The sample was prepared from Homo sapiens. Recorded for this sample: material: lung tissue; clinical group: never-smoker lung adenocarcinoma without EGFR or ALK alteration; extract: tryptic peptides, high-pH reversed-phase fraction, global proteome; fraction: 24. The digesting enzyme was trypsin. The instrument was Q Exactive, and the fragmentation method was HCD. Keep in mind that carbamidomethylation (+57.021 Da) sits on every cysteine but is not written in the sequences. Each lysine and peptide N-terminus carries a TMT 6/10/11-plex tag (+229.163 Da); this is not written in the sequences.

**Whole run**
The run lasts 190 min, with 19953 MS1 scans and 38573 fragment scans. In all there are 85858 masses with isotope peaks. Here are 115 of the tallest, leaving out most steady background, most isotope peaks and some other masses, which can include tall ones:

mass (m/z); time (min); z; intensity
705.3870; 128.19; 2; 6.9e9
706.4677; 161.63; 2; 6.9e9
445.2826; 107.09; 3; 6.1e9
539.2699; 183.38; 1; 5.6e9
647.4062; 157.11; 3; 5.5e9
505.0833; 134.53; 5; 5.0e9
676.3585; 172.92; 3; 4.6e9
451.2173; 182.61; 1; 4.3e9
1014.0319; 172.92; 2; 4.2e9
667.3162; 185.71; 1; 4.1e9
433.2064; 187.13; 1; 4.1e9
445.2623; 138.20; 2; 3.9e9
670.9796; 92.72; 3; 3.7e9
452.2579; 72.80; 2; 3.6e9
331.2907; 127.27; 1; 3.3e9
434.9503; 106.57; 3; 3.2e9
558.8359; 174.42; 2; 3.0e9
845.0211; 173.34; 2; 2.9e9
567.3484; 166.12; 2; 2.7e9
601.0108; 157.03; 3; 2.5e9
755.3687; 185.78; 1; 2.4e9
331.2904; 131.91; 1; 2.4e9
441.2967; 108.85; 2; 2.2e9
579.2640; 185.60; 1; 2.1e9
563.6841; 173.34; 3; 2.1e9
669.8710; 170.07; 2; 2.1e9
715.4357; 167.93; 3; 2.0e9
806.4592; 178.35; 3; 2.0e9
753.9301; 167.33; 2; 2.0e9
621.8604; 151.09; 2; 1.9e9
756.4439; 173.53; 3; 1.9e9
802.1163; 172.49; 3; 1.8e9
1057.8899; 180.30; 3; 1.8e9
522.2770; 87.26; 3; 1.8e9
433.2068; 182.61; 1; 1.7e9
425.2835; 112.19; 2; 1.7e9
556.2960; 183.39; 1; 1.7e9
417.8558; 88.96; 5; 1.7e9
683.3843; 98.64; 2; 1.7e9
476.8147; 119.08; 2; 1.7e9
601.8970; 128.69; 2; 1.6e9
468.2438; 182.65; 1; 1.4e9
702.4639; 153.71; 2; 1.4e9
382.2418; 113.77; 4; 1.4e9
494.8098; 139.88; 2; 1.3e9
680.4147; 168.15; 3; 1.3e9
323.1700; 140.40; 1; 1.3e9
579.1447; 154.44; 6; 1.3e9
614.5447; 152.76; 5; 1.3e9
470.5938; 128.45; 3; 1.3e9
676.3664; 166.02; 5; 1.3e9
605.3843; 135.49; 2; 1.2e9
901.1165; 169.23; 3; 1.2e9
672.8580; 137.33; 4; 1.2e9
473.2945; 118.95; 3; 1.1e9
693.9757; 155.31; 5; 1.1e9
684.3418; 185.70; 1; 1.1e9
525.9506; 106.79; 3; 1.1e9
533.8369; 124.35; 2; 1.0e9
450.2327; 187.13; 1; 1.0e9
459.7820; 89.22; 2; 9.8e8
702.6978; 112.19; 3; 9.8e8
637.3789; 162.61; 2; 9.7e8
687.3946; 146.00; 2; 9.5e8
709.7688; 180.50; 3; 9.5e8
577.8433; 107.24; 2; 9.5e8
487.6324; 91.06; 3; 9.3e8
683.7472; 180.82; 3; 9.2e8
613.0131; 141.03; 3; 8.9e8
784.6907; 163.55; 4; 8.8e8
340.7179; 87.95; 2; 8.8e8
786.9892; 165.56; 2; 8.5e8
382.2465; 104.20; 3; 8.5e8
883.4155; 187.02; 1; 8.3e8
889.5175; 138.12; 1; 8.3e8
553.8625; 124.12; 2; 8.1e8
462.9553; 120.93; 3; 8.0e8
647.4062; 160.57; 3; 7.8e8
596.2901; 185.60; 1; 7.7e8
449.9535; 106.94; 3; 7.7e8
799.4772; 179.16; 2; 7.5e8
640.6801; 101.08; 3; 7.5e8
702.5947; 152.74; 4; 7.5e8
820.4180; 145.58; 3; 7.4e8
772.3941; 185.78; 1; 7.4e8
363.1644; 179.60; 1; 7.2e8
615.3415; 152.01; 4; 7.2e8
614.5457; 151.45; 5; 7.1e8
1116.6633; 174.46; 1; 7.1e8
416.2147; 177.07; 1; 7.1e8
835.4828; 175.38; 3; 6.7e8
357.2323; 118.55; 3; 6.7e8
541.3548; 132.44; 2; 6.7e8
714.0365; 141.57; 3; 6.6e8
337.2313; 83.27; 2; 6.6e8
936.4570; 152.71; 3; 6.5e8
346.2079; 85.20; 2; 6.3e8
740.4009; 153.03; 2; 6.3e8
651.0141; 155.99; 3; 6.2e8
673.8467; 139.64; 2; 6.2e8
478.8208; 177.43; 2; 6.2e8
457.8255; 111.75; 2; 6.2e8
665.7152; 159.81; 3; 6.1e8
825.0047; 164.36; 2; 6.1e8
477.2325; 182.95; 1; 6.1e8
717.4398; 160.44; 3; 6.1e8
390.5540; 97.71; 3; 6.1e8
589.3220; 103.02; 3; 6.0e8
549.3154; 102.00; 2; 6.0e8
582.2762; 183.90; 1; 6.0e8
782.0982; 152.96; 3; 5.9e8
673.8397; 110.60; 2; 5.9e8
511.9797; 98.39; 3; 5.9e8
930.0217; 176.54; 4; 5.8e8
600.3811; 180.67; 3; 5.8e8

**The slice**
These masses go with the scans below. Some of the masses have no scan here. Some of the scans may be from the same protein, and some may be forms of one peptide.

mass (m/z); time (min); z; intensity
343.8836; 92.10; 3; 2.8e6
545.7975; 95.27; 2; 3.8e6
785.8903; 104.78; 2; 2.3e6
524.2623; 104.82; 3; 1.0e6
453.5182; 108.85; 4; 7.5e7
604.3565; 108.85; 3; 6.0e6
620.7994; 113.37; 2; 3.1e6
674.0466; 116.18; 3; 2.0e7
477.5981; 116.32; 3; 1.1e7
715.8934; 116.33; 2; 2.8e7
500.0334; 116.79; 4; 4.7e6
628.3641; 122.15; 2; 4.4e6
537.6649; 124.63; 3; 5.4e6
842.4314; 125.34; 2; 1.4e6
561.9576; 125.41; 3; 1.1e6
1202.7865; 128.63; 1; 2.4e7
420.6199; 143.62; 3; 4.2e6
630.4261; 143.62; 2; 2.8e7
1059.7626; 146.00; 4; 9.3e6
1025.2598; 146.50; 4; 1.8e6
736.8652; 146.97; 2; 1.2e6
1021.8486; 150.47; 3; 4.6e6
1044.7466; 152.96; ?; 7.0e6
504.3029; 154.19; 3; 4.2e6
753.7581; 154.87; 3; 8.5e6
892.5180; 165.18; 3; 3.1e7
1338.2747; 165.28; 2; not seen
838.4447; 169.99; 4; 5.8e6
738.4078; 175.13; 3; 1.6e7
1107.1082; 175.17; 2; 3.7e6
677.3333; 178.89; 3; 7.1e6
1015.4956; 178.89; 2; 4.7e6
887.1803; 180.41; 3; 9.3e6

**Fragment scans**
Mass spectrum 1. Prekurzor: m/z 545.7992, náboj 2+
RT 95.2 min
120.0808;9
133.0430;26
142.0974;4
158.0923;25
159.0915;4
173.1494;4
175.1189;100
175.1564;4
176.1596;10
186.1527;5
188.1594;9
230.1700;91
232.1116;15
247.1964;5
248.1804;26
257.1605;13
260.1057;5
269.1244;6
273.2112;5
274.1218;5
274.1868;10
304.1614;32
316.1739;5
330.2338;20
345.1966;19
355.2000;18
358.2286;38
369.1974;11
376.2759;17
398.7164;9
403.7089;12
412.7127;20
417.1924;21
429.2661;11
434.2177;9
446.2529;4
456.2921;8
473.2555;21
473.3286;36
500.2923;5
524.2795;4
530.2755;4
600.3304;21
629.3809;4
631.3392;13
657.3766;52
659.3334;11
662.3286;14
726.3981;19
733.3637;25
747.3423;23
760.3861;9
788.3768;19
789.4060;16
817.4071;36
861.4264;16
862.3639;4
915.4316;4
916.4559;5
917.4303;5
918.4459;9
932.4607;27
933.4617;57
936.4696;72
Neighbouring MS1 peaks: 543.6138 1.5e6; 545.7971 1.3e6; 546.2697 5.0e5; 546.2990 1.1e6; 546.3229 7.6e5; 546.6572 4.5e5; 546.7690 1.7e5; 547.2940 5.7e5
Peak assignments:
175.1189,y1 +R
274.1868,y2 +V
434.2177,y3 +C
662.3286,y5 +DI
733.3637,y6 +A
358.2286,b1 +Q
429.2661,b2 +A
657.3766,b4 +DI
817.4071,b5 +C
158.0923,y1-NH3
257.1605,y2-NH3
417.1924,y3-NH3
530.2755,y4-NH3
330.2338,a1
629.3809,a4
133.0430,imm C(cam)
230.1700,cleaved tag
Rank 1: QADICVR - 95%

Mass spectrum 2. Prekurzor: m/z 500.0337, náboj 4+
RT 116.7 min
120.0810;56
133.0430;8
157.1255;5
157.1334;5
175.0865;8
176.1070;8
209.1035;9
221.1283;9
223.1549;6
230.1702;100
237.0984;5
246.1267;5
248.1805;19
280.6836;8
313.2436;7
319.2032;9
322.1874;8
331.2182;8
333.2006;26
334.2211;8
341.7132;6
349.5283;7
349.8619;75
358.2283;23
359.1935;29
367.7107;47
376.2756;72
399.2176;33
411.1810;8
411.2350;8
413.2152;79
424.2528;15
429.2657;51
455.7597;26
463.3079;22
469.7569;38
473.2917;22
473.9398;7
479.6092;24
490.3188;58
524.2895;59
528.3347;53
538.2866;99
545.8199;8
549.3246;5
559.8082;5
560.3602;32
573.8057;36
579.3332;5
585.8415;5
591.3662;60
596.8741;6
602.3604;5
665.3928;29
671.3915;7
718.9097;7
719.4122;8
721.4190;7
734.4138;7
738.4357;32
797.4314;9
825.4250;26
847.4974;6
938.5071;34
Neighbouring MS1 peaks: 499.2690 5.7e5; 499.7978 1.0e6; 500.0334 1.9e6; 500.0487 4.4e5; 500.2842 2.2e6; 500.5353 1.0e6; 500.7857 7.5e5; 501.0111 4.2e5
Peak assignments:
376.2756,y1 +K
490.3188,y2 +N
591.3662,y3 +T
738.4357,y4 +F
358.2283,b1 +Q
429.2657,b2 +A
528.3347,b3 +V
665.3928,b4 +H
333.2006,b4^2+
825.4250,b5 +C
413.2152,b5^2+
938.5071,b6 +I
469.7569,b6^2+
538.2866,b7^2+ +H
359.1935,b7^3+
573.8057,b8^2+ +A
473.2917,y2-NH3
797.4314,a5
209.1035,internal HA
322.1874,internal IHA
411.1810,internal HCI
120.0810,imm F
133.0430,imm C(cam)
230.1702,cleaved tag
Rank 1: QAVHCIHAIFTNK - 99%

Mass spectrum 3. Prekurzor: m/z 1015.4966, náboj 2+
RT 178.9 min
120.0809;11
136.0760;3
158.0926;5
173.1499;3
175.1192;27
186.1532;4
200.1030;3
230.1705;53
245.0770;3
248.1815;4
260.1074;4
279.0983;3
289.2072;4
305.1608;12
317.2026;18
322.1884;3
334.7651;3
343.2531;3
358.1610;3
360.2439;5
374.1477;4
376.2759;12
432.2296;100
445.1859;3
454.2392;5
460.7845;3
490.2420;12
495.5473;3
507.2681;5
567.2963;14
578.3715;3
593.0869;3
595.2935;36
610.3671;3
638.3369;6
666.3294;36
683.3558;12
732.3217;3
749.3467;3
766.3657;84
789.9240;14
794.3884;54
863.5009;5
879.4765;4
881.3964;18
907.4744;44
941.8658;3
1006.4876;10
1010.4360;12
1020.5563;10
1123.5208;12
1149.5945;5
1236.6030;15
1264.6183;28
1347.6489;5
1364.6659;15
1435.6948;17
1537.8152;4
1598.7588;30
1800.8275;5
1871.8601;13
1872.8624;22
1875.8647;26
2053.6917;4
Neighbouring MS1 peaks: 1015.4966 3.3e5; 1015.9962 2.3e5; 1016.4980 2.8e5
Peak assignments:
175.1192,y1 +R
322.1884,y2 +F
507.2681,y4 +NA
766.3657,y6 +MQ
881.3964,y7 +D
1010.4360,y8 +E
1123.5208,y9 +L
1236.6030,y10 +L
1364.6659,y11 +Q
1435.6948,y12 +A
1598.7588,y13 +Y
317.2026,b1 +S
432.2296,b2 +D
595.2935,b3 +Y
666.3294,b4 +A
794.3884,b5 +Q
907.4744,b6 +L
1020.5563,b7 +L
1149.5945,b8 +E
1264.6183,b9 +D
158.0926,y1-NH3
305.1608,y2-NH3
490.2420,y4-NH3
749.3467,y6-NH3
1347.6489,y11-NH3
289.2072,a1
567.2963,a3
638.3369,a4
879.4765,a6
1006.4876,precursor-H2O^2+
200.1030,internal AQ
245.0770,internal ED
260.1074,internal MQ
279.0983,internal DY
358.1610,internal LED
374.1477,internal MQN
445.1859,internal MQNA
120.0809,imm F
136.0760,imm Y
230.1705,cleaved tag
Rank 1: SDYAQLLEDMQNAFR - 99%

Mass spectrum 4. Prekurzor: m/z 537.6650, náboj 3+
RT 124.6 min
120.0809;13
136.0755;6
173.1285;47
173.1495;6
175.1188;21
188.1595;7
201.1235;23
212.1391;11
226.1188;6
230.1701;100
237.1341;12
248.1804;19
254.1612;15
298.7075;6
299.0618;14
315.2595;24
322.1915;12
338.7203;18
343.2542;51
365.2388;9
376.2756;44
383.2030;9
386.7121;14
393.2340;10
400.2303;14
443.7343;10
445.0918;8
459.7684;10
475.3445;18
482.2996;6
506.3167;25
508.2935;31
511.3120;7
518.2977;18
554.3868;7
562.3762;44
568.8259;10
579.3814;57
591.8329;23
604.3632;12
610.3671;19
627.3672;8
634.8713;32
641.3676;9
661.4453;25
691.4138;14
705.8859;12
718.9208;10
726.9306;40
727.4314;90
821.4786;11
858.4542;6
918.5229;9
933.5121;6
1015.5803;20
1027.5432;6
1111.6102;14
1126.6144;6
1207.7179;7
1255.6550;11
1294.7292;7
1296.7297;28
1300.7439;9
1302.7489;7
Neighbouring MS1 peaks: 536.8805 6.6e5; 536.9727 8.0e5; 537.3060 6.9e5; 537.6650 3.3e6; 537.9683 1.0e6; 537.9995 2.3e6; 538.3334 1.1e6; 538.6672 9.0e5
Peak assignments:
376.2756,y1 +K
475.3445,y2 +V
562.3762,y3 +S
661.4453,y4 +V
821.4786,y5 +C
918.5229,y6 +P
459.7684,y6^2+
1015.5803,y7 +P
508.2935,y7^2+
634.8713,y9^2+ +PR
343.2542,b1 +L
298.7075,b3^2+ +PR
568.8259,b8^2+
579.3814,b3-NH3
338.7203,b4-NH3^2+
933.5121,b6-NH3
315.2595,a1
230.1701,cleaved tag
Rank 1: LPRPPCVSVK - 99%

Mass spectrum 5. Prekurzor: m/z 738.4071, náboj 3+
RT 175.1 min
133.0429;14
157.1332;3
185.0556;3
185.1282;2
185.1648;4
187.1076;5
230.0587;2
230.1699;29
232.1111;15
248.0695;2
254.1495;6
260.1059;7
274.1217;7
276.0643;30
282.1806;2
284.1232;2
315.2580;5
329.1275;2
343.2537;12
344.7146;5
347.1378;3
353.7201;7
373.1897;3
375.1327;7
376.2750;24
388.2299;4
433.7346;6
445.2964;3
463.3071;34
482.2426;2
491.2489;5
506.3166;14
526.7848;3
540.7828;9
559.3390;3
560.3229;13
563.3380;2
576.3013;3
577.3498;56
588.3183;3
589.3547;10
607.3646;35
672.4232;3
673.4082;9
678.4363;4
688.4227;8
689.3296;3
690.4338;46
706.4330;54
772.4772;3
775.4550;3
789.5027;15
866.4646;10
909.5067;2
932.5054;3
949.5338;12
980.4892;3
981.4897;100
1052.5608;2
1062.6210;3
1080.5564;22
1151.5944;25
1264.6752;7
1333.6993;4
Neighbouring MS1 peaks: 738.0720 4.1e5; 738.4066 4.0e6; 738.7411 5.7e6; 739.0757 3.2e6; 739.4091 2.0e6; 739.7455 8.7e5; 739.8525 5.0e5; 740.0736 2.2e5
Peak assignments:
376.2750,y1 +K
463.3071,y2 +S
577.3498,y3 +N
690.4338,y4 +I
789.5027,y5 +V
949.5338,y6 +C
1062.6210,y7 +L
343.2537,b1 +L
506.3166,b2 +Y
607.3646,b3 +T
706.4330,b4 +V
866.4646,b5 +C
981.4897,b6 +D
1080.5564,b7 +V
1151.5944,b8 +A
1264.6752,b9 +L
445.2964,y2-H2O
559.3390,y3-H2O
560.3229,y3-NH3
672.4232,y4-H2O
673.4082,y4-NH3
772.4772,y5-NH3
932.5054,y6-NH3
589.3547,b3-H2O
688.4227,b4-H2O
315.2580,a1
678.4363,a4
1052.5608,a7
157.1332,internal AL-CO
185.1282,internal AL
232.1111,internal VC-CO
248.0695,internal CD-CO
260.1059,internal VC
274.1217,internal LC
276.0643,internal CD
373.1897,internal LCV
375.1327,internal VCD
133.0429,imm C(cam)
230.1699,cleaved tag
Rank 1: LYTVCDVALCVINSK - 99%

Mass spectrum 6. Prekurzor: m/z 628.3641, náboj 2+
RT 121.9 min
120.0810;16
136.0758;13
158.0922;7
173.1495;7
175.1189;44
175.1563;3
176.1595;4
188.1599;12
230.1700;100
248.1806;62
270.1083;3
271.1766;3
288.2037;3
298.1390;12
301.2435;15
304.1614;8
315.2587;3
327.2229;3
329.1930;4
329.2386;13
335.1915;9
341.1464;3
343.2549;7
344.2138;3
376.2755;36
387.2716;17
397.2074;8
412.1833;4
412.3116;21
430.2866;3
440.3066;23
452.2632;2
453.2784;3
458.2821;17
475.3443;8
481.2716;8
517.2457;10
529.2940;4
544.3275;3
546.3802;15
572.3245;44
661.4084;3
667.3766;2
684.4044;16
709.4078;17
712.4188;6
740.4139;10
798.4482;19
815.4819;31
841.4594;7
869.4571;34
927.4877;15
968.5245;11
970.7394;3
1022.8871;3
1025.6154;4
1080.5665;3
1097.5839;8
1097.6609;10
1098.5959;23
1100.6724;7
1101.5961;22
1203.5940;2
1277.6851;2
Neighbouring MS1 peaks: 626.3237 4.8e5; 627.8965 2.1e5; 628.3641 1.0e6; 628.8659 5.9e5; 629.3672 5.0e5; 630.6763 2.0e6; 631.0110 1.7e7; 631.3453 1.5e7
Peak assignments:
175.1189,y1 +R
288.2037,y2 +I
387.2716,y3 +V
684.4044,y6 +PAE
798.4482,y7 +N
927.4877,y8 +E
329.2386,b1 +V
458.2821,b2 +E
572.3245,b3 +N
740.4139,b5 +PA
869.4571,b6 +E
968.5245,b7 +V
158.0922,y1-NH3
271.1766,y2-NH3
667.3766,y6-NH3
301.2435,a1
430.2866,a2
544.3275,a3
712.4188,a5
841.4594,a6
298.1390,internal PAE
341.1464,internal ENP
397.2074,internal PAEV
412.1833,internal ENPA
230.1700,cleaved tag
Rank 1: VENPAEVIR - 99%

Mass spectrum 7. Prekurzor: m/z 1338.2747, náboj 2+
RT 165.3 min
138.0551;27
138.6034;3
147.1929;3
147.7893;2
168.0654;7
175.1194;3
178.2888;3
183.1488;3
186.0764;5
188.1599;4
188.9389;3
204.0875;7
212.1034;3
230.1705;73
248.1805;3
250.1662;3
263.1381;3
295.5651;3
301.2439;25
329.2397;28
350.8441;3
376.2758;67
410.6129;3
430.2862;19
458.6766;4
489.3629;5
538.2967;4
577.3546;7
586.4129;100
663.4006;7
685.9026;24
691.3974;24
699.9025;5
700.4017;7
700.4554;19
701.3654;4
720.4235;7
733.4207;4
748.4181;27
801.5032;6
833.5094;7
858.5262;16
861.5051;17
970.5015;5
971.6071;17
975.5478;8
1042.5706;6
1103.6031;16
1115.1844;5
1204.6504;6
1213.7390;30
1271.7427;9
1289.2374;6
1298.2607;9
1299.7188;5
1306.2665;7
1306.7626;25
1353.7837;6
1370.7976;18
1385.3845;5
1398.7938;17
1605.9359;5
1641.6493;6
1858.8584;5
Peak assignments:
376.2758,y1 +K
489.3629,y2 +L
586.4129,y3 +P
700.4554,y4 +N
801.5032,y5 +T
858.5262,y6 +G
971.6071,y7 +L
1213.7390,y9 +IE
329.2397,b1 +V
430.2862,b2 +T
577.3546,b3 +F
691.3974,b4 +N
748.4181,b5 +G
861.5051,b6 +L
975.5478,b7 +N
1103.6031,b8 +Q
1299.7188,b10-CH4SO
1398.7938,b11-CH4SO
301.2439,a1
663.4006,a4
720.4235,a5
833.5094,a6
1306.2665,precursor-CH4SO^2+
212.1034,internal NP
230.1705,cleaved tag
Rank 1: VTFNGLNQM[+15.9949]IVIELGTNPLK - 90%

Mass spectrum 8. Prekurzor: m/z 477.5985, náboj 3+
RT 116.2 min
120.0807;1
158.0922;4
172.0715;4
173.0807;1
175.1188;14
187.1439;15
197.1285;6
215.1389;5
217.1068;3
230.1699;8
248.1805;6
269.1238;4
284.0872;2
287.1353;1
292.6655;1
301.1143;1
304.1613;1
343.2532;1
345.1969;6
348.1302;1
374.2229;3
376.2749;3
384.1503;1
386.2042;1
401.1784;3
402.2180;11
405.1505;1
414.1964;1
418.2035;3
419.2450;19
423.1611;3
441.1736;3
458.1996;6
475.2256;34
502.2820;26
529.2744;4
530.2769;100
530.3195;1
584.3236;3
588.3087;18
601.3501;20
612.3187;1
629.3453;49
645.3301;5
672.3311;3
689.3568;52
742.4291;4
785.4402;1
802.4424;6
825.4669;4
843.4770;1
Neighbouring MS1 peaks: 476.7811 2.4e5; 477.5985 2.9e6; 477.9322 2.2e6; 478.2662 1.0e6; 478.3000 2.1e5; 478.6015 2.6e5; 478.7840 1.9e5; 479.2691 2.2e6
Peak assignments:
175.1188,y1 +R
304.1613,y2 +E
418.2035,y3 +N
475.2256,y4 +G
588.3087,y5 +I
689.3568,y6 +T
802.4424,y7 +I
345.1969,b1 +D
402.2180,b2 +G
530.2769,b3 +Q
629.3453,b4 +V
742.4291,b5 +I
843.4770,b6 +T
158.0922,y1-NH3
287.1353,y2-NH3
401.1784,y3-NH3
458.1996,y4-NH3
672.3311,y6-NH3
612.3187,b4-NH3
825.4669,b6-H2O
374.2229,a2
502.2820,a3
601.3501,a4
172.0715,internal GN
187.1439,internal IT-CO
197.1285,internal IT-H2O
215.1389,internal IT
301.1143,internal GNE
386.2042,internal TIGN
414.1964,internal IGNE
230.1699,cleaved tag
Rank 1: DGQVITIGNER - 99%

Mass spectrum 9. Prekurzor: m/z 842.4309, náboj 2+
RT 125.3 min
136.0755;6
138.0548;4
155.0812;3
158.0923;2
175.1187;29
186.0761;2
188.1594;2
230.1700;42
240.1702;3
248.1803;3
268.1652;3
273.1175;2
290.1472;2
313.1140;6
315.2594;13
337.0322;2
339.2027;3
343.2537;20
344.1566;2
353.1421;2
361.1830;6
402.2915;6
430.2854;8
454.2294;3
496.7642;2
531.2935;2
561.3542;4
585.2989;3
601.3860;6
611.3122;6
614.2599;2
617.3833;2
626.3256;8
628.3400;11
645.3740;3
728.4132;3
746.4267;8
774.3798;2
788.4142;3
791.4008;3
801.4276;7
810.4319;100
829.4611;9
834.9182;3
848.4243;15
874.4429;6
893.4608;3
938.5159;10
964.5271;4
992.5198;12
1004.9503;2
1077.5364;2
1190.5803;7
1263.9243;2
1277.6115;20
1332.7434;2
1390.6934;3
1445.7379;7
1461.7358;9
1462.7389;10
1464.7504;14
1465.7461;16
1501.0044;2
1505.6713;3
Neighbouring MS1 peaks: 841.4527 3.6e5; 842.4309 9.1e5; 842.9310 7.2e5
Peak assignments:
175.1187,y1 +R
290.1472,y2 +D
361.1830,y3 +A
531.2935,y5 +GI
628.3400,y6 +P
791.4008,y7 +Y
343.2537,b1 +L
430.2854,b2 +S
645.3740,b5 +GGT
746.4267,b6 +T
893.4608,b7 +M[+15.9949]
158.0923,y1-NH3
273.1175,y2-NH3
344.1566,y3-NH3
611.3122,y6-NH3
774.3798,y7-NH3
874.4429,y8-CH4SO
1190.5803,y12-CH4SO
1277.6115,y13-CH4SO
728.4132,b6-H2O
829.4611,b7-CH4SO
992.5198,b8-CH4SO
1445.7379,b13-CH4SO
315.2594,a1
402.2915,a2
617.3833,a5
810.4319,precursor-CH4SO^2+
268.1652,internal PGI
339.2027,internal PGIA
454.2294,internal PGIAD
136.0755,imm Y
230.1700,cleaved tag
Rank 1: LSGGTTM[+15.9949]YPGIADR - 99%

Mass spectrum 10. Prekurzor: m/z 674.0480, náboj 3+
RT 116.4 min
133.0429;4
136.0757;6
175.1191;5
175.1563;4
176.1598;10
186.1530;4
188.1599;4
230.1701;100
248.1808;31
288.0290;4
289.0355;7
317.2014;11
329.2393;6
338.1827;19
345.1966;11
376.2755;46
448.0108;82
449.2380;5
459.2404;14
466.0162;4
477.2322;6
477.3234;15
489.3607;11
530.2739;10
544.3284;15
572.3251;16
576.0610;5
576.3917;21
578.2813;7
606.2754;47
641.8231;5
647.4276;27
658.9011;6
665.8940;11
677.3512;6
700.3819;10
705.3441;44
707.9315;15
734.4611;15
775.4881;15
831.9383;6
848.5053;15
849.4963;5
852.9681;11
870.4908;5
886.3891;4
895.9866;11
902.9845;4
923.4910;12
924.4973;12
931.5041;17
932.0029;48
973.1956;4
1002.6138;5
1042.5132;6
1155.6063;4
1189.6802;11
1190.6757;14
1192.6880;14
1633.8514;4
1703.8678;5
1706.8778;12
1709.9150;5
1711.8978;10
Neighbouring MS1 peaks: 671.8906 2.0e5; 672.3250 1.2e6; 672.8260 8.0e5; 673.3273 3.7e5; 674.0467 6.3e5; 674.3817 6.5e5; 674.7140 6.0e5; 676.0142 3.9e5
Peak assignments:
376.2755,y1 +K
489.3607,y2 +L
576.3917,y3 +S
647.4276,y4 +A
734.4611,y5 +S
848.5053,y6 +N
707.9315,y11^2+
317.2014,b1 +S
477.2322,b2 +C
606.2754,b3 +E
705.3441,b4 +V
530.2739,b7^2+ +PTR
1042.5132,b7-NH3
1155.6063,b8-NH3
449.2380,a2
578.2813,a3
677.3512,a4
133.0429,imm C(cam)
230.1701,cleaved tag
Rank 1: SCEVPTRLNSASLK - 99%

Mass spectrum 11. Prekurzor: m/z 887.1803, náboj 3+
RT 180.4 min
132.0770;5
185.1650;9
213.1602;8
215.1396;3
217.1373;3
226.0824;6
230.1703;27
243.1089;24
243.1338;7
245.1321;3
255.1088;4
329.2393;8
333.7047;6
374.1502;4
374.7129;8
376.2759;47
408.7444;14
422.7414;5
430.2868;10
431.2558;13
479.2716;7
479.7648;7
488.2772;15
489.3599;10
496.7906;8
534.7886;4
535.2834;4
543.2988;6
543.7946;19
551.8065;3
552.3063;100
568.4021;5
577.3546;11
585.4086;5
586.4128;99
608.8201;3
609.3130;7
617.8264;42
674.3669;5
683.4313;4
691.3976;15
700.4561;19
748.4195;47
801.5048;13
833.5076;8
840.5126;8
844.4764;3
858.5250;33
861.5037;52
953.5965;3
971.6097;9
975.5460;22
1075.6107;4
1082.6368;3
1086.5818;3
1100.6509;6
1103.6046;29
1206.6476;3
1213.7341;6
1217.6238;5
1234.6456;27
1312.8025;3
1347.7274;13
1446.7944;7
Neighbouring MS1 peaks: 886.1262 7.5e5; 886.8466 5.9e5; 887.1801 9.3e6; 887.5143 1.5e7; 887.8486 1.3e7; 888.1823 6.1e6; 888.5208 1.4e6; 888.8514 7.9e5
Compared with scan 7, this peptide measures about 16.02 Da lighter. The peaks in common include that scan's y1, y2, y3, y4, y5, y6, y7 and y9.
Peak assignments:
376.2759,y1 +K
489.3599,y2 +L
586.4128,y3 +P
700.4561,y4 +N
801.5048,y5 +T
858.5250,y6 +G
971.6097,y7 +L
1100.6509,y8 +E
1213.7341,y9 +I
1312.8025,y10 +V
329.2393,b1 +V
430.2868,b2 +T
577.3546,b3 +F
691.3976,b4 +N
748.4195,b5 +G
861.5037,b6 +L
975.5460,b7 +N
1103.6046,b8 +Q
1234.6456,b9 +M
1347.7274,b10 +I
1446.7944,b11 +V
568.4021,y3-H2O
683.4313,y4-NH3
840.5126,y6-H2O
953.5965,y7-H2O
1082.6368,y8-H2O
674.3669,b4-NH3
844.4764,b6-NH3
1086.5818,b8-NH3
1217.6238,b9-NH3
833.5076,a6
1075.6107,a8
1206.6476,a9
185.1650,internal IV-CO
213.1602,internal IV
215.1396,internal IE-CO
217.1373,internal MI-CO
243.1089,internal NQ
243.1338,internal IE
245.1321,internal MI
374.1502,internal NQM
230.1703,cleaved tag
Rank 1: VTFNGLNQMIVIELGTNPLK - 99%

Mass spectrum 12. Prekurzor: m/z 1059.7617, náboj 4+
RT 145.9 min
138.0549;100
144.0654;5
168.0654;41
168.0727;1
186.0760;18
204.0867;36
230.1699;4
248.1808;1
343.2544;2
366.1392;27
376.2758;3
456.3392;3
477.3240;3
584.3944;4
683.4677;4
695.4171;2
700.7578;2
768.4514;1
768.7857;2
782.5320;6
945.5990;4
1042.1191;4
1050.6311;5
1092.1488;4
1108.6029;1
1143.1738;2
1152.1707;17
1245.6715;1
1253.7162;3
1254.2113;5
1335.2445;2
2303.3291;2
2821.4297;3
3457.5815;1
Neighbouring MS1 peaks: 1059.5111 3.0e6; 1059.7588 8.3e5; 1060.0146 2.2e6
Peak assignments:
376.2758,y1 +K
477.3240,y2 +T
343.2544,b1 +L
456.3392,b2 +L
584.3944,b3 +Q
683.4677,b4 +V
782.5320,b5 +V
945.5990,b6 +Y
138.0549,ox HexNAc fragment
144.0654,ox HexNAc fragment
168.0654,ox HexNAc-2H2O
186.0760,ox HexNAc-H2O
204.0867,ox HexNAc
366.1392,ox HexHexNAc
700.7578,Y0^3+
768.4514,Y1^3+
1050.6311,Y0^2+
1152.1707,Y1^2+
1253.7162,Y2^2+
2303.3291,Y1
230.1699,cleaved tag
768.7857,Y1^3+ M+1
1254.2113,Y2^2+ M+1
Rank 1: LLQVVYLHSNNITK plus an N-glycan near 2134 Da; its composition is open, taking the precursor as the M+2 isotope peak - 90%

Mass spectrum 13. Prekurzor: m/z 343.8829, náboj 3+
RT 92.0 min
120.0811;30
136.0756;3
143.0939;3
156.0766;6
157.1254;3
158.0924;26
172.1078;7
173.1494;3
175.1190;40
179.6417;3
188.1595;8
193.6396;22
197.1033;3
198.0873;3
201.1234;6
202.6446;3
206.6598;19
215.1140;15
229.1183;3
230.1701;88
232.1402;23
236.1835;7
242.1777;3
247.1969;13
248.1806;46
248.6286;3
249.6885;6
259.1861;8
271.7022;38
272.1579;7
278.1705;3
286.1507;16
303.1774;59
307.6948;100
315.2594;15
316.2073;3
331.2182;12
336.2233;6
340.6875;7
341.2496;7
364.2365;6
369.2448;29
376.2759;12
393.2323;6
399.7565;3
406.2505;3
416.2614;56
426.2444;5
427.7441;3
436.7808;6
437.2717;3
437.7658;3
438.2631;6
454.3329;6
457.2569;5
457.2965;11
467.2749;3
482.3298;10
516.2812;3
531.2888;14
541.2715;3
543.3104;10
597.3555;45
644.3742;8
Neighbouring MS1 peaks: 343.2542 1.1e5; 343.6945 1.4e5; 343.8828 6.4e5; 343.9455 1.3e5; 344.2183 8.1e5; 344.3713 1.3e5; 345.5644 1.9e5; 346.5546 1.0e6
Peak assignments:
175.1190,y1 +R
232.1402,y2 +G
303.1774,y3 +A
416.2614,y4 +L
531.2888,y5 +D
644.3742,y6 +L
193.6396,b1^2+ +R
307.6948,b3^2+ +LD
364.2365,b4^2+ +L
399.7565,b5^2+ +A
158.0924,y1-NH3
215.1140,y2-NH3
286.1507,y3-NH3
482.3298,b2-NH3
597.3555,b3-NH3
201.1234,internal LD-CO
229.1183,internal LD
230.1701,cleaved tag
Rank 1: RLDLAGR - 35% or RLDIAGR - 30% or RIDIAGR - 30%

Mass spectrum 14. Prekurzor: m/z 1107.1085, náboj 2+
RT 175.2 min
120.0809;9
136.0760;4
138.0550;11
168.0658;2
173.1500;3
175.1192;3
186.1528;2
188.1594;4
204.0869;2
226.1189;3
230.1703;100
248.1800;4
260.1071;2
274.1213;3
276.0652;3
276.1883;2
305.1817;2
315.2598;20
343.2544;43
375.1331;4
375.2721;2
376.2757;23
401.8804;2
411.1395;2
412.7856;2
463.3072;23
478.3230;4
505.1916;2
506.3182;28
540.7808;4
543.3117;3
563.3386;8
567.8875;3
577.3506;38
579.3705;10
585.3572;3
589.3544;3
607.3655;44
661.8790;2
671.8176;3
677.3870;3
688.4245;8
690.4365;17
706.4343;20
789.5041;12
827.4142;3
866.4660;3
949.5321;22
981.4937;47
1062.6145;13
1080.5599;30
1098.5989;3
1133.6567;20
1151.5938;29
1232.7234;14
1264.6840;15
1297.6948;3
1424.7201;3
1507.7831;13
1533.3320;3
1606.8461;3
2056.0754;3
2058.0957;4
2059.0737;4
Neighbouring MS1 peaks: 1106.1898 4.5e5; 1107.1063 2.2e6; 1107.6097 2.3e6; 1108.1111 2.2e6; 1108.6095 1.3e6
The same neutral mass as scan 5, at another charge and at about the same time. The peaks in common include scan 5's b9, y1, y2, y3, y4, y5, y6 and y7.
Peak assignments:
376.2757,y1 +K
463.3072,y2 +S
577.3506,y3 +N
690.4365,y4 +I
789.5041,y5 +V
949.5321,y6 +C
1062.6145,y7 +L
1133.6567,y8 +A
1232.7234,y9 +V
1507.7831,y11 +CD
1606.8461,y12 +V
343.2544,b1 +L
506.3182,b2 +Y
607.3655,b3 +T
706.4343,b4 +V
866.4660,b5 +C
981.4937,b6 +D
1080.5599,b7 +V
1151.5938,b8 +A
1264.6840,b9 +L
1424.7201,b10 +C
589.3544,b3-H2O
688.4245,b4-H2O
315.2598,a1
478.3230,a2
579.3705,a3
1098.5989,precursor-NH3^2+
260.1071,internal VC
274.1213,internal LC
276.0652,internal CD
375.1331,internal VCD
136.0760,imm Y
230.1703,cleaved tag
Rank 1: LYTVCDVALCVINSK - 99%

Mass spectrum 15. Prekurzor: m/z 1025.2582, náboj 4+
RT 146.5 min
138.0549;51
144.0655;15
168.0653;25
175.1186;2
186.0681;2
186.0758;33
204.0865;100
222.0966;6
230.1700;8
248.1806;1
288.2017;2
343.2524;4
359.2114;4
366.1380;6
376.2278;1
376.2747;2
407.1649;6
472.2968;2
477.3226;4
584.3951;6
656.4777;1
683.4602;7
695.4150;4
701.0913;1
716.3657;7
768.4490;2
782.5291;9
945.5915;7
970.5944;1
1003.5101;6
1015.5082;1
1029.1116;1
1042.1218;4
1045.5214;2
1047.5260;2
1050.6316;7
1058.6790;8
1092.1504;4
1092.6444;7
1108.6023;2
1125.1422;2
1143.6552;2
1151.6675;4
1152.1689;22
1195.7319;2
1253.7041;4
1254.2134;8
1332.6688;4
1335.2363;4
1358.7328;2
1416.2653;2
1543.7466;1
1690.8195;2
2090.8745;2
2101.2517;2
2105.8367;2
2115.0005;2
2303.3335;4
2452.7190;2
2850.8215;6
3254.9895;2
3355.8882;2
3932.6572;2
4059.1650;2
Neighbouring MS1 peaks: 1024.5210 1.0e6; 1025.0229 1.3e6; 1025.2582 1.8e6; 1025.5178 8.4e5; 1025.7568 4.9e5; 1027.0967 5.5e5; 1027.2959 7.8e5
Peak assignments:
376.2747,y1 +K
477.3226,y2 +T
343.2524,b1 +L
584.3951,b3 +LQ
683.4602,b4 +V
782.5291,b5 +V
945.5915,b6 +Y
1058.6790,b7 +L
1195.7319,b8 +H
138.0549,ox HexNAc fragment
144.0655,ox HexNAc fragment
168.0653,ox HexNAc-2H2O
186.0758,ox HexNAc-H2O
204.0865,ox HexNAc
366.1380,ox HexHexNAc
768.4490,Y1^3+
1050.6316,Y0^2+
1152.1689,Y1^2+
1253.7041,Y2^2+
2303.3335,Y1
230.1700,cleaved tag
1254.2134,Y2^2+ M+1
Rank 1: LLQVVYLHSNNITK plus an N-glycan near 1997 Da; its composition is open, taking the precursor as the M+1 isotope peak - 90%

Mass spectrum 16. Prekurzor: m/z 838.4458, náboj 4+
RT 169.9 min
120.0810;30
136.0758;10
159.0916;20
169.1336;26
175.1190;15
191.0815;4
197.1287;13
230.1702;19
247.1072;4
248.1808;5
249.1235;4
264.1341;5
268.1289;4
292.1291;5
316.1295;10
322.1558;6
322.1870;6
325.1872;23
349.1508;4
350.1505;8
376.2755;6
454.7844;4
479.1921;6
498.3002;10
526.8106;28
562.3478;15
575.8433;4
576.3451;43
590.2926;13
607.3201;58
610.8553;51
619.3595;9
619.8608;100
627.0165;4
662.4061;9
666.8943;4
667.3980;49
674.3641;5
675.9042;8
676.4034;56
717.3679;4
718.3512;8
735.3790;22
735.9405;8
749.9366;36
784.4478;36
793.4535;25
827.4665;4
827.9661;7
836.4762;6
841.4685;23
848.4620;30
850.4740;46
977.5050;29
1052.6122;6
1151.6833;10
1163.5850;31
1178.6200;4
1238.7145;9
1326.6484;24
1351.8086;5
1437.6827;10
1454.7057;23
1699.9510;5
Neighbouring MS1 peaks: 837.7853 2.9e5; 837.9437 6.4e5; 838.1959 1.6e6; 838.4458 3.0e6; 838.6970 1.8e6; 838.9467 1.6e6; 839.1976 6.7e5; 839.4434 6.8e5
Peak assignments:
175.1190,y1 +R
322.1870,y2 +F
607.3201,y5 +PST
735.3790,y6 +Q
848.4620,y7 +I
977.5050,y8 +E
1163.5850,y9 +W
1326.6484,y10 +Y
1454.7057,y11 +Q
454.7844,b4^2+
498.3002,b5^2+ +S
1052.6122,b6 +G
526.8106,b6^2+
1151.6833,b7 +V
576.3451,b7^2+
1238.7145,b8 +S
619.8608,b8^2+
1351.8086,b9 +L
676.4034,b9^2+
749.9366,b10^2+ +F
793.4535,b11^2+ +S
1699.9510,b12 +N
850.4740,b12^2+
590.2926,y5-NH3
717.3679,y6-H2O
718.3512,y6-NH3
1437.6827,y11-NH3
610.8553,b8-H2O^2+
667.3980,b9-H2O^2+
784.4478,b11-H2O^2+
841.4685,b12-H2O^2+
1178.6200,b17-NH3^2+
169.1336,internal PV-CO
197.1287,internal PV
249.1235,internal TF
264.1341,internal QY-CO
292.1291,internal QY
316.1295,internal WE
322.1558,internal YW-CO
325.1872,internal PVQ
349.1508,internal FSN
350.1505,internal YW
479.1921,internal YWE
120.0810,imm F
136.0758,imm Y
159.0916,imm W
230.1702,cleaved tag
Rank 1: KASYSGVSLFSNPVQYWEIQPSTFR as its M+1 isotope - 99%

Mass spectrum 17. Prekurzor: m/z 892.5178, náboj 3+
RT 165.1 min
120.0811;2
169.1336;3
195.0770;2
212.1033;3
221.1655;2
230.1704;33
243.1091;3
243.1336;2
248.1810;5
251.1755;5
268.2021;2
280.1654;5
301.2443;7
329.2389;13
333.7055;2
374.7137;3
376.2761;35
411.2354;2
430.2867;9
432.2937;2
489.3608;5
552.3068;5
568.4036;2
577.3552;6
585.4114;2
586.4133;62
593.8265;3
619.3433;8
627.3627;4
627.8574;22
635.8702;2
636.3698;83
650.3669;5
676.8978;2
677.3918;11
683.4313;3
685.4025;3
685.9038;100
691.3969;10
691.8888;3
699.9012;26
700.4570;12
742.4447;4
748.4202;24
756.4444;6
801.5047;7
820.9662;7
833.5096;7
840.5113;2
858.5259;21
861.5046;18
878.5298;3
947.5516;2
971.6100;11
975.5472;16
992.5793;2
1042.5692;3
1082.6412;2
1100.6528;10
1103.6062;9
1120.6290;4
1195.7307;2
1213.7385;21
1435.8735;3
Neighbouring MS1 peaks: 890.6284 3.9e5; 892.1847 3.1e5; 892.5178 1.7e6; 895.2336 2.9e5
The same neutral mass as scan 7, in a different charge state and at about the same time. Shared peaks include scan 7's y1, y2, y3, y4, y5, y6, y7 and y9.
Peak assignments:
376.2761,y1 +K
489.3608,y2 +L
586.4133,y3 +P
700.4570,y4 +N
801.5047,y5 +T
858.5259,y6 +G
971.6100,y7 +L
1100.6528,y8 +E
1213.7385,y9 +I
329.2389,b1 +V
430.2867,b2 +T
577.3552,b3 +F
691.3969,b4 +N
748.4202,b5 +G
861.5046,b6 +L
975.5472,b7 +N
1103.6062,b8 +Q
568.4036,y3-H2O
683.4313,y4-NH3
840.5113,y6-H2O
1082.6412,y8-H2O
1195.7307,y9-H2O
301.2443,a1
833.5096,a6
947.5516,a7
212.1033,internal NP
243.1091,internal NQ
243.1336,internal IE
120.0811,imm F
230.1704,cleaved tag
Rank 1: VTFNGLNQM[+15.9949]IVIELGTNPLK - 90%

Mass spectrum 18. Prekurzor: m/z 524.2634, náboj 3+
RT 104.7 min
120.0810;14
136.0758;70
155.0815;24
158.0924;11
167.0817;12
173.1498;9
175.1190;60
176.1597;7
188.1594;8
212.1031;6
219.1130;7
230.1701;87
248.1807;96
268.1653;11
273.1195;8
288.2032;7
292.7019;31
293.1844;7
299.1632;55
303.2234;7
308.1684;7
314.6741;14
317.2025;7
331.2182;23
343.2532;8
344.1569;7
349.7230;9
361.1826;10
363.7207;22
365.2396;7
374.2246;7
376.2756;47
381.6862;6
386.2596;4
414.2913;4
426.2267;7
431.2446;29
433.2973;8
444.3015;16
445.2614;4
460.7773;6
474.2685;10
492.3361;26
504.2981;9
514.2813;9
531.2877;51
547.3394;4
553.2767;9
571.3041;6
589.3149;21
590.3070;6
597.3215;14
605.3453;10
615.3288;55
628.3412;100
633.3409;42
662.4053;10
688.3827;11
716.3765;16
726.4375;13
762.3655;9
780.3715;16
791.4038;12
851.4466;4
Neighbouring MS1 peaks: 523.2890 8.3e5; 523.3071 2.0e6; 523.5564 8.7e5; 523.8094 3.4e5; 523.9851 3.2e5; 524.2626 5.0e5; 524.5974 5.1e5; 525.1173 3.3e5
Relative to scan 9, the neutral mass is about 113.08 Da lighter. Shared peaks include that scan's y1, y3, y5, y6 and y7. Moved by the same mass: scan 9's b2 to 317.2025 (b1 here), b6 to 633.3409 (b5 here), b7 to 780.3715 (b6 here).
Peak assignments:
175.1190,y1 +R
361.1826,y3 +AD
474.2685,y4 +I
531.2877,y5 +G
628.3412,y6 +P
314.6741,y6^2+
791.4038,y7 +Y
317.2025,b1 +S
374.2246,b2 +G
431.2446,b3 +G
633.3409,b5 +TT
780.3715,b6 +M[+15.9949]
158.0924,y1-NH3
273.1195,y2-NH3
344.1569,y3-NH3
514.2813,b4-H2O
615.3288,b5-H2O
716.3765,b6-CH4SO
762.3655,b6-H2O
605.3453,a5
155.0815,internal PG
268.1653,internal PGI
136.0758,imm Y
230.1701,cleaved tag
Rank 1: SGGTTM[+15.9949]YPGIADR - 99%

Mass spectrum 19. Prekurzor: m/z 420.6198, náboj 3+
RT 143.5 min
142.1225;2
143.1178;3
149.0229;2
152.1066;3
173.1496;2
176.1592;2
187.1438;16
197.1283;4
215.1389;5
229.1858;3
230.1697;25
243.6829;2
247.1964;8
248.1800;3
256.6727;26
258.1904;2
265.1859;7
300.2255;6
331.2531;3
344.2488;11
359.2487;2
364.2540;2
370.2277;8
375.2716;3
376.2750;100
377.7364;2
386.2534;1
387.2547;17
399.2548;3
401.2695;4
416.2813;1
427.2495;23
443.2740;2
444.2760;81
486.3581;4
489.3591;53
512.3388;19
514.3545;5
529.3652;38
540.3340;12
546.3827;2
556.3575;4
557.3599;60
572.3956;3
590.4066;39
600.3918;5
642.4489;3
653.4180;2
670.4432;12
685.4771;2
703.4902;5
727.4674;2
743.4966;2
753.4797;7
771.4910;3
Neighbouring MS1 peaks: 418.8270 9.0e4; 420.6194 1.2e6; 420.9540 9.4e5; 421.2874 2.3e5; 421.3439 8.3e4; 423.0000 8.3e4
Peak assignments:
376.2750,y1 +K
489.3591,y2 +L
590.4066,y3 +T
703.4902,y4 +L
387.2547,b1 +R[+0.9840]
444.2760,b2 +G
557.3599,b3 +I
670.4432,b4 +L
771.4910,b5 +T
386.2534,b5^2+
359.2487,y1-NH3
572.3956,y3-H2O
685.4771,y4-H2O
427.2495,b2-NH3
540.3340,b3-NH3
653.4180,b4-NH3
753.4797,b5-H2O
377.7364,b5-NH3^2+
416.2813,a2
529.3652,a3
642.4489,a4
743.4966,a5
187.1438,internal LT-CO
197.1283,internal LT-H2O
215.1389,internal LT
230.1697,cleaved tag
Rank 1: R[+0.9840]GILTLK - 90%

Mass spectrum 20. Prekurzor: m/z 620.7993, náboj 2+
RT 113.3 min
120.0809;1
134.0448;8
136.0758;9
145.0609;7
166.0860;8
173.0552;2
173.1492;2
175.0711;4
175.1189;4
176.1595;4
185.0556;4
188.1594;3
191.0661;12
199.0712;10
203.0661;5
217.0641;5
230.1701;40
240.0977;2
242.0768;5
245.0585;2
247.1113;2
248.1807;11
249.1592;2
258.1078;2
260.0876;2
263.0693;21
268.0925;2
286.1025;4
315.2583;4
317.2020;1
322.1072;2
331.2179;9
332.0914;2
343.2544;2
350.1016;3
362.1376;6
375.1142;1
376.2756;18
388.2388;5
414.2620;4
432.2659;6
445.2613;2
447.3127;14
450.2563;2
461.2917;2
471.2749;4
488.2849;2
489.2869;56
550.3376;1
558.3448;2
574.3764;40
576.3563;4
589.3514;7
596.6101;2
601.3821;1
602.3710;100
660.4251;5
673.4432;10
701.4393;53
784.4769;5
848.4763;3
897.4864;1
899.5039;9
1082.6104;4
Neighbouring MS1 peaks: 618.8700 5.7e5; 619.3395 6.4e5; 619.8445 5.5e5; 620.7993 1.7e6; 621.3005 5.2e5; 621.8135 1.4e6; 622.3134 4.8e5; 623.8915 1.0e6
Peak assignments:
134.0448,y1 +D
191.0661,y2 +G
331.2179,b1 +T
432.2659,b2 +T
489.2869,b3 +G
602.3710,b4 +I
701.4393,b5 +V
848.4763,b6 +M[+15.9949]
173.0552,y2-H2O
260.0876,y3-H2O
375.1142,y4-H2O
471.2749,b3-H2O
784.4769,b6-CH4SO
899.5039,b7-CH4SO
461.2917,a3
574.3764,a4
673.4432,a5
145.0609,internal SG
175.0711,internal DS-CO
185.0556,internal DS-H2O
203.0661,internal DS
247.1113,internal VM[+15.9949]
263.0693,internal M[+15.9949]D
332.0914,internal M[+15.9949]DS-H2O
350.1016,internal M[+15.9949]DS
362.1376,internal VM[+15.9949]D
230.1701,cleaved tag
Rank 1: TTGIVM[+15.9949]DSGD - 99%

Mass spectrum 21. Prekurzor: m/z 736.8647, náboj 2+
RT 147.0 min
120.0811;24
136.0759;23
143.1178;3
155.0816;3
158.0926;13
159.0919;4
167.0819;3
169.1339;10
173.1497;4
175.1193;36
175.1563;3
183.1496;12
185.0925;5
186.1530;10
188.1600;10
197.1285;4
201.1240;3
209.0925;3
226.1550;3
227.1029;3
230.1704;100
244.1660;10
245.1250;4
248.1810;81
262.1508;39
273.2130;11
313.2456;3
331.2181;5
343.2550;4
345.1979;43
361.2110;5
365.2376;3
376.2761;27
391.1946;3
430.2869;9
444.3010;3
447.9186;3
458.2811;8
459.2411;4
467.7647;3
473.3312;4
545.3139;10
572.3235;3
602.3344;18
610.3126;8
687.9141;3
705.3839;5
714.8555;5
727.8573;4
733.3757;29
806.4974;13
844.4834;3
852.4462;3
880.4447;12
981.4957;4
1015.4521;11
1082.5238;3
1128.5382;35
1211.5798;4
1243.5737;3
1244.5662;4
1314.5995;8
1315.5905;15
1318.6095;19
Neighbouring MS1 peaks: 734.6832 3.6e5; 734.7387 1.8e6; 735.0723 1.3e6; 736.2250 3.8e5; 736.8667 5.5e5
Peak assignments:
175.1193,y1 +R
262.1508,y2 +S
391.1946,y3 +E
1015.4521,y9
1128.5382,y10 +L
345.1979,b1 +D
458.2811,b2 +L
545.3139,b3 +S
602.3344,b4 +G
733.3757,b5 +M
880.4447,b6 +F
981.4957,b7 +T
1211.5798,b9 +TE
158.0926,y1-NH3
245.1250,y2-NH3
430.2869,a2
705.3839,a5
852.4462,a6
727.8573,precursor-H2O^2+
201.1240,internal LS
120.0811,imm F
230.1704,cleaved tag
Rank 1: DLSGMFTTESR - 99%

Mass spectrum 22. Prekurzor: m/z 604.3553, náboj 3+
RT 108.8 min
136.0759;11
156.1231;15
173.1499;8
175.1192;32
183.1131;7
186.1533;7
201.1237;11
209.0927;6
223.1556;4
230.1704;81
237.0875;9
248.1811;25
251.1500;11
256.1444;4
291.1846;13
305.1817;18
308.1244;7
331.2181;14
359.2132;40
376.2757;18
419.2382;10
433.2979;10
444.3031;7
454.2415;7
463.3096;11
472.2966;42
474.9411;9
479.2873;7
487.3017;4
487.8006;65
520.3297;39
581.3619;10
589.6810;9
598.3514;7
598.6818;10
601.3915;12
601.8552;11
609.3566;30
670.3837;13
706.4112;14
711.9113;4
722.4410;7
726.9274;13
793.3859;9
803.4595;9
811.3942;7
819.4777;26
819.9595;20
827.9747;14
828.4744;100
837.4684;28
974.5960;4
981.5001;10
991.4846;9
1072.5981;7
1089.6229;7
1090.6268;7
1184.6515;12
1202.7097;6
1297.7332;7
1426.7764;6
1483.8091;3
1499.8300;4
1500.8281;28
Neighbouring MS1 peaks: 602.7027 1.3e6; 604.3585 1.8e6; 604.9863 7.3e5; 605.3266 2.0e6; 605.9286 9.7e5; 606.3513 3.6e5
Peak assignments:
175.1192,y1 +R
974.5960,y6
487.8006,y6^2+
1089.6229,y7 +D
1202.7097,y8 +L
601.8552,y8^2+
670.3837,y9^2+ +H
726.9274,y10^2+ +L
359.2132,b1 +E
472.2966,b2 +L
609.3566,b3 +H
305.1817,b3^2+
722.4410,b4 +L
837.4684,b5 +D
419.2382,b5^2+
711.9113,b8^2+ +NNK
479.2873,y6-NH3^2+
1072.5981,y7-NH3
331.2181,a1
444.3031,a2
581.3619,a3
598.3514,precursor-H2O^3+
598.6818,precursor-NH3^3+
230.1704,cleaved tag
1090.6268,y7 M+1
Rank 1: ELHLDNNKLTR - 99%

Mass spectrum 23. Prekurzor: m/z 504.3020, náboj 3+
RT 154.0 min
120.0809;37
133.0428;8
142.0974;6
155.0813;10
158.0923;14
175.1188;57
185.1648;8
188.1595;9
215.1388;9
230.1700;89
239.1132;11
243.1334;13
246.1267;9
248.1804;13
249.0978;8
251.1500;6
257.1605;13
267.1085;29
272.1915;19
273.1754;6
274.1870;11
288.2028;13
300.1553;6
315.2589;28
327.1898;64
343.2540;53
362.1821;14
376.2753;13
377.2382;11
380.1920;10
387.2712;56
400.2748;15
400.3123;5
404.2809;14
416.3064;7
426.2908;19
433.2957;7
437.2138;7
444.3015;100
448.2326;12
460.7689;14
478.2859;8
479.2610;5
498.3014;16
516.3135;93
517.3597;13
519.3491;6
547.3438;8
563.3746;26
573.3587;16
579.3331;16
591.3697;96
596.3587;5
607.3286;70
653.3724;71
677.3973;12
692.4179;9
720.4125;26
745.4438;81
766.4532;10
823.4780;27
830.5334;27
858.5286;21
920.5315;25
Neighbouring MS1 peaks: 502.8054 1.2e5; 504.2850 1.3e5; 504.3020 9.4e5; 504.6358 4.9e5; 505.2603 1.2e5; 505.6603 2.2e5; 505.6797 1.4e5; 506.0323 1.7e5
Peak assignments:
175.1188,y1 +R
274.1870,y2 +V
387.2712,y3 +L
516.3135,y4 +E
653.3724,y5 +H
327.1898,y5^2+
766.4532,y6 +L
823.4780,y7 +G
920.5315,y8 +P
460.7689,y8^2+
343.2540,b1 +I
444.3015,b2 +T
591.3697,b3 +F
745.4438,b5 +PG
858.5286,b6 +L
498.3014,b7^2+ +H
158.0923,y1-NH3
257.1605,y2-NH3
426.2908,b2-H2O
573.3587,b3-H2O
315.2589,a1
416.3064,a2
563.3746,a3
830.5334,a6
155.0813,internal PG
215.1388,internal EL-CO
239.1132,internal HE-CO
243.1334,internal EL
249.0978,internal HE-H2O
251.1500,internal LH
267.1085,internal HE
362.1821,internal LHE-H2O
380.1920,internal LHE
437.2138,internal GLHE
479.2610,internal HELV
120.0809,imm F
230.1700,cleaved tag
Rank 1: ITFPGLHELVR - 99%

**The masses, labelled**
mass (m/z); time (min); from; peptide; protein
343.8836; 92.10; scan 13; RLDLAGR (I or L uncertain); ACTG1 (or a close relative)
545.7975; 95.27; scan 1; QADICVR; PDS5A
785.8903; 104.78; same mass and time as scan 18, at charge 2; SGGTTM[+15.9949]YPGIADR; ACTG1 (or a close relative)
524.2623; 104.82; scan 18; SGGTTM[+15.9949]YPGIADR; ACTG1 (or a close relative)
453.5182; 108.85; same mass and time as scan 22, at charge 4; ELHLDNNKLTR; DCN
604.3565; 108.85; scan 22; ELHLDNNKLTR; DCN
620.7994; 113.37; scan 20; TTGIVM[+15.9949]DSGD; ACTG1 (or a close relative)
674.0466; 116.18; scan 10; SCEVPTRLNSASLK; CD55
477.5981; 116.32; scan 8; DGQVITIGNER; ACTG1 (or a close relative)
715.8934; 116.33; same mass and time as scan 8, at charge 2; DGQVITIGNER; ACTG1 (or a close relative)
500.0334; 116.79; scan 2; QAVHCIHAIFTNK; PDS5A
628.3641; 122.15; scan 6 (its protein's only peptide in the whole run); VENPAEVIR; XRCC4 (rests on one peptide)
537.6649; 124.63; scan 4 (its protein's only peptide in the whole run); LPRPPCVSVK; SARG (rests on one peptide)
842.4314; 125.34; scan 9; LSGGTTM[+15.9949]YPGIADR; ACTG1 (or a close relative)
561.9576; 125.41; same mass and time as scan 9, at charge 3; LSGGTTM[+15.9949]YPGIADR; ACTG1 (or a close relative)
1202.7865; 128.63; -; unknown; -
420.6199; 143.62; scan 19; R[+0.9840]GILTLK; ACTG1 (or a close relative)
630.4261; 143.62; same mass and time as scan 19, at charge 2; R[+0.9840]GILTLK; ACTG1 (or a close relative)
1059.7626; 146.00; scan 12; LLQVVYLHSNNITK, glycosylated (about 2134 Da of glycan, composition uncertain), taking the precursor as the M+2 isotope peak; BGN
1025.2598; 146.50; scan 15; LLQVVYLHSNNITK with an N-glycan of about 1997 Da, composition not settled, taking the precursor as the M+1 isotope peak; BGN
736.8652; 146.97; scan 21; DLSGMFTTESR; CPSF1
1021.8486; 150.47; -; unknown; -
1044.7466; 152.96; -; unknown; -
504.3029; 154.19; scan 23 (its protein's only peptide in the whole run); ITFPGLHELVR; LCK (rests on one peptide)
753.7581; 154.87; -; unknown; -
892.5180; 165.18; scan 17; VTFNGLNQM[+15.9949]IVIELGTNPLK; DCN
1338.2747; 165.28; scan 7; VTFNGLNQM[+15.9949]IVIELGTNPLK; DCN
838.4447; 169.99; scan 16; KASYSGVSLFSNPVQYWEIQPSTFR as its M+1 isotope; DCN
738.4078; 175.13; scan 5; LYTVCDVALCVINSK; PDS5A
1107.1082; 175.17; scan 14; LYTVCDVALCVINSK; PDS5A
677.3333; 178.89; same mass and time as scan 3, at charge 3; SDYAQLLEDMQNAFR; ATP6V1A
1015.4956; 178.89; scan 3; SDYAQLLEDMQNAFR; ATP6V1A
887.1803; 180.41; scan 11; VTFNGLNQMIVIELGTNPLK; DCN

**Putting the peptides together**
- Scans 1, 2, 5 and 14: 3 peptides of Sister chromatid cohesion protein PDS5 homolog A (PDS5A, Q29RF7). These scans cover residues 585-591, 738-750 and 1075-1089 of its 1337 residues.
- Scans 7, 11, 16, 17 and 22: 3 peptides of Decorin (DCN, P07585). These scans cover residues 168-187, 273-283 and 321-345 of its 359 residues.
- Scans 8, 9, 13, 18, 19 and 20: 6 peptides of Actin, cytoplasmic 2 (ACTG1, P63261). These scans cover residues 62-68, 148-157, 177-183, 244-254 and 299-312 of its 375 residues. Each could also come from a close relative.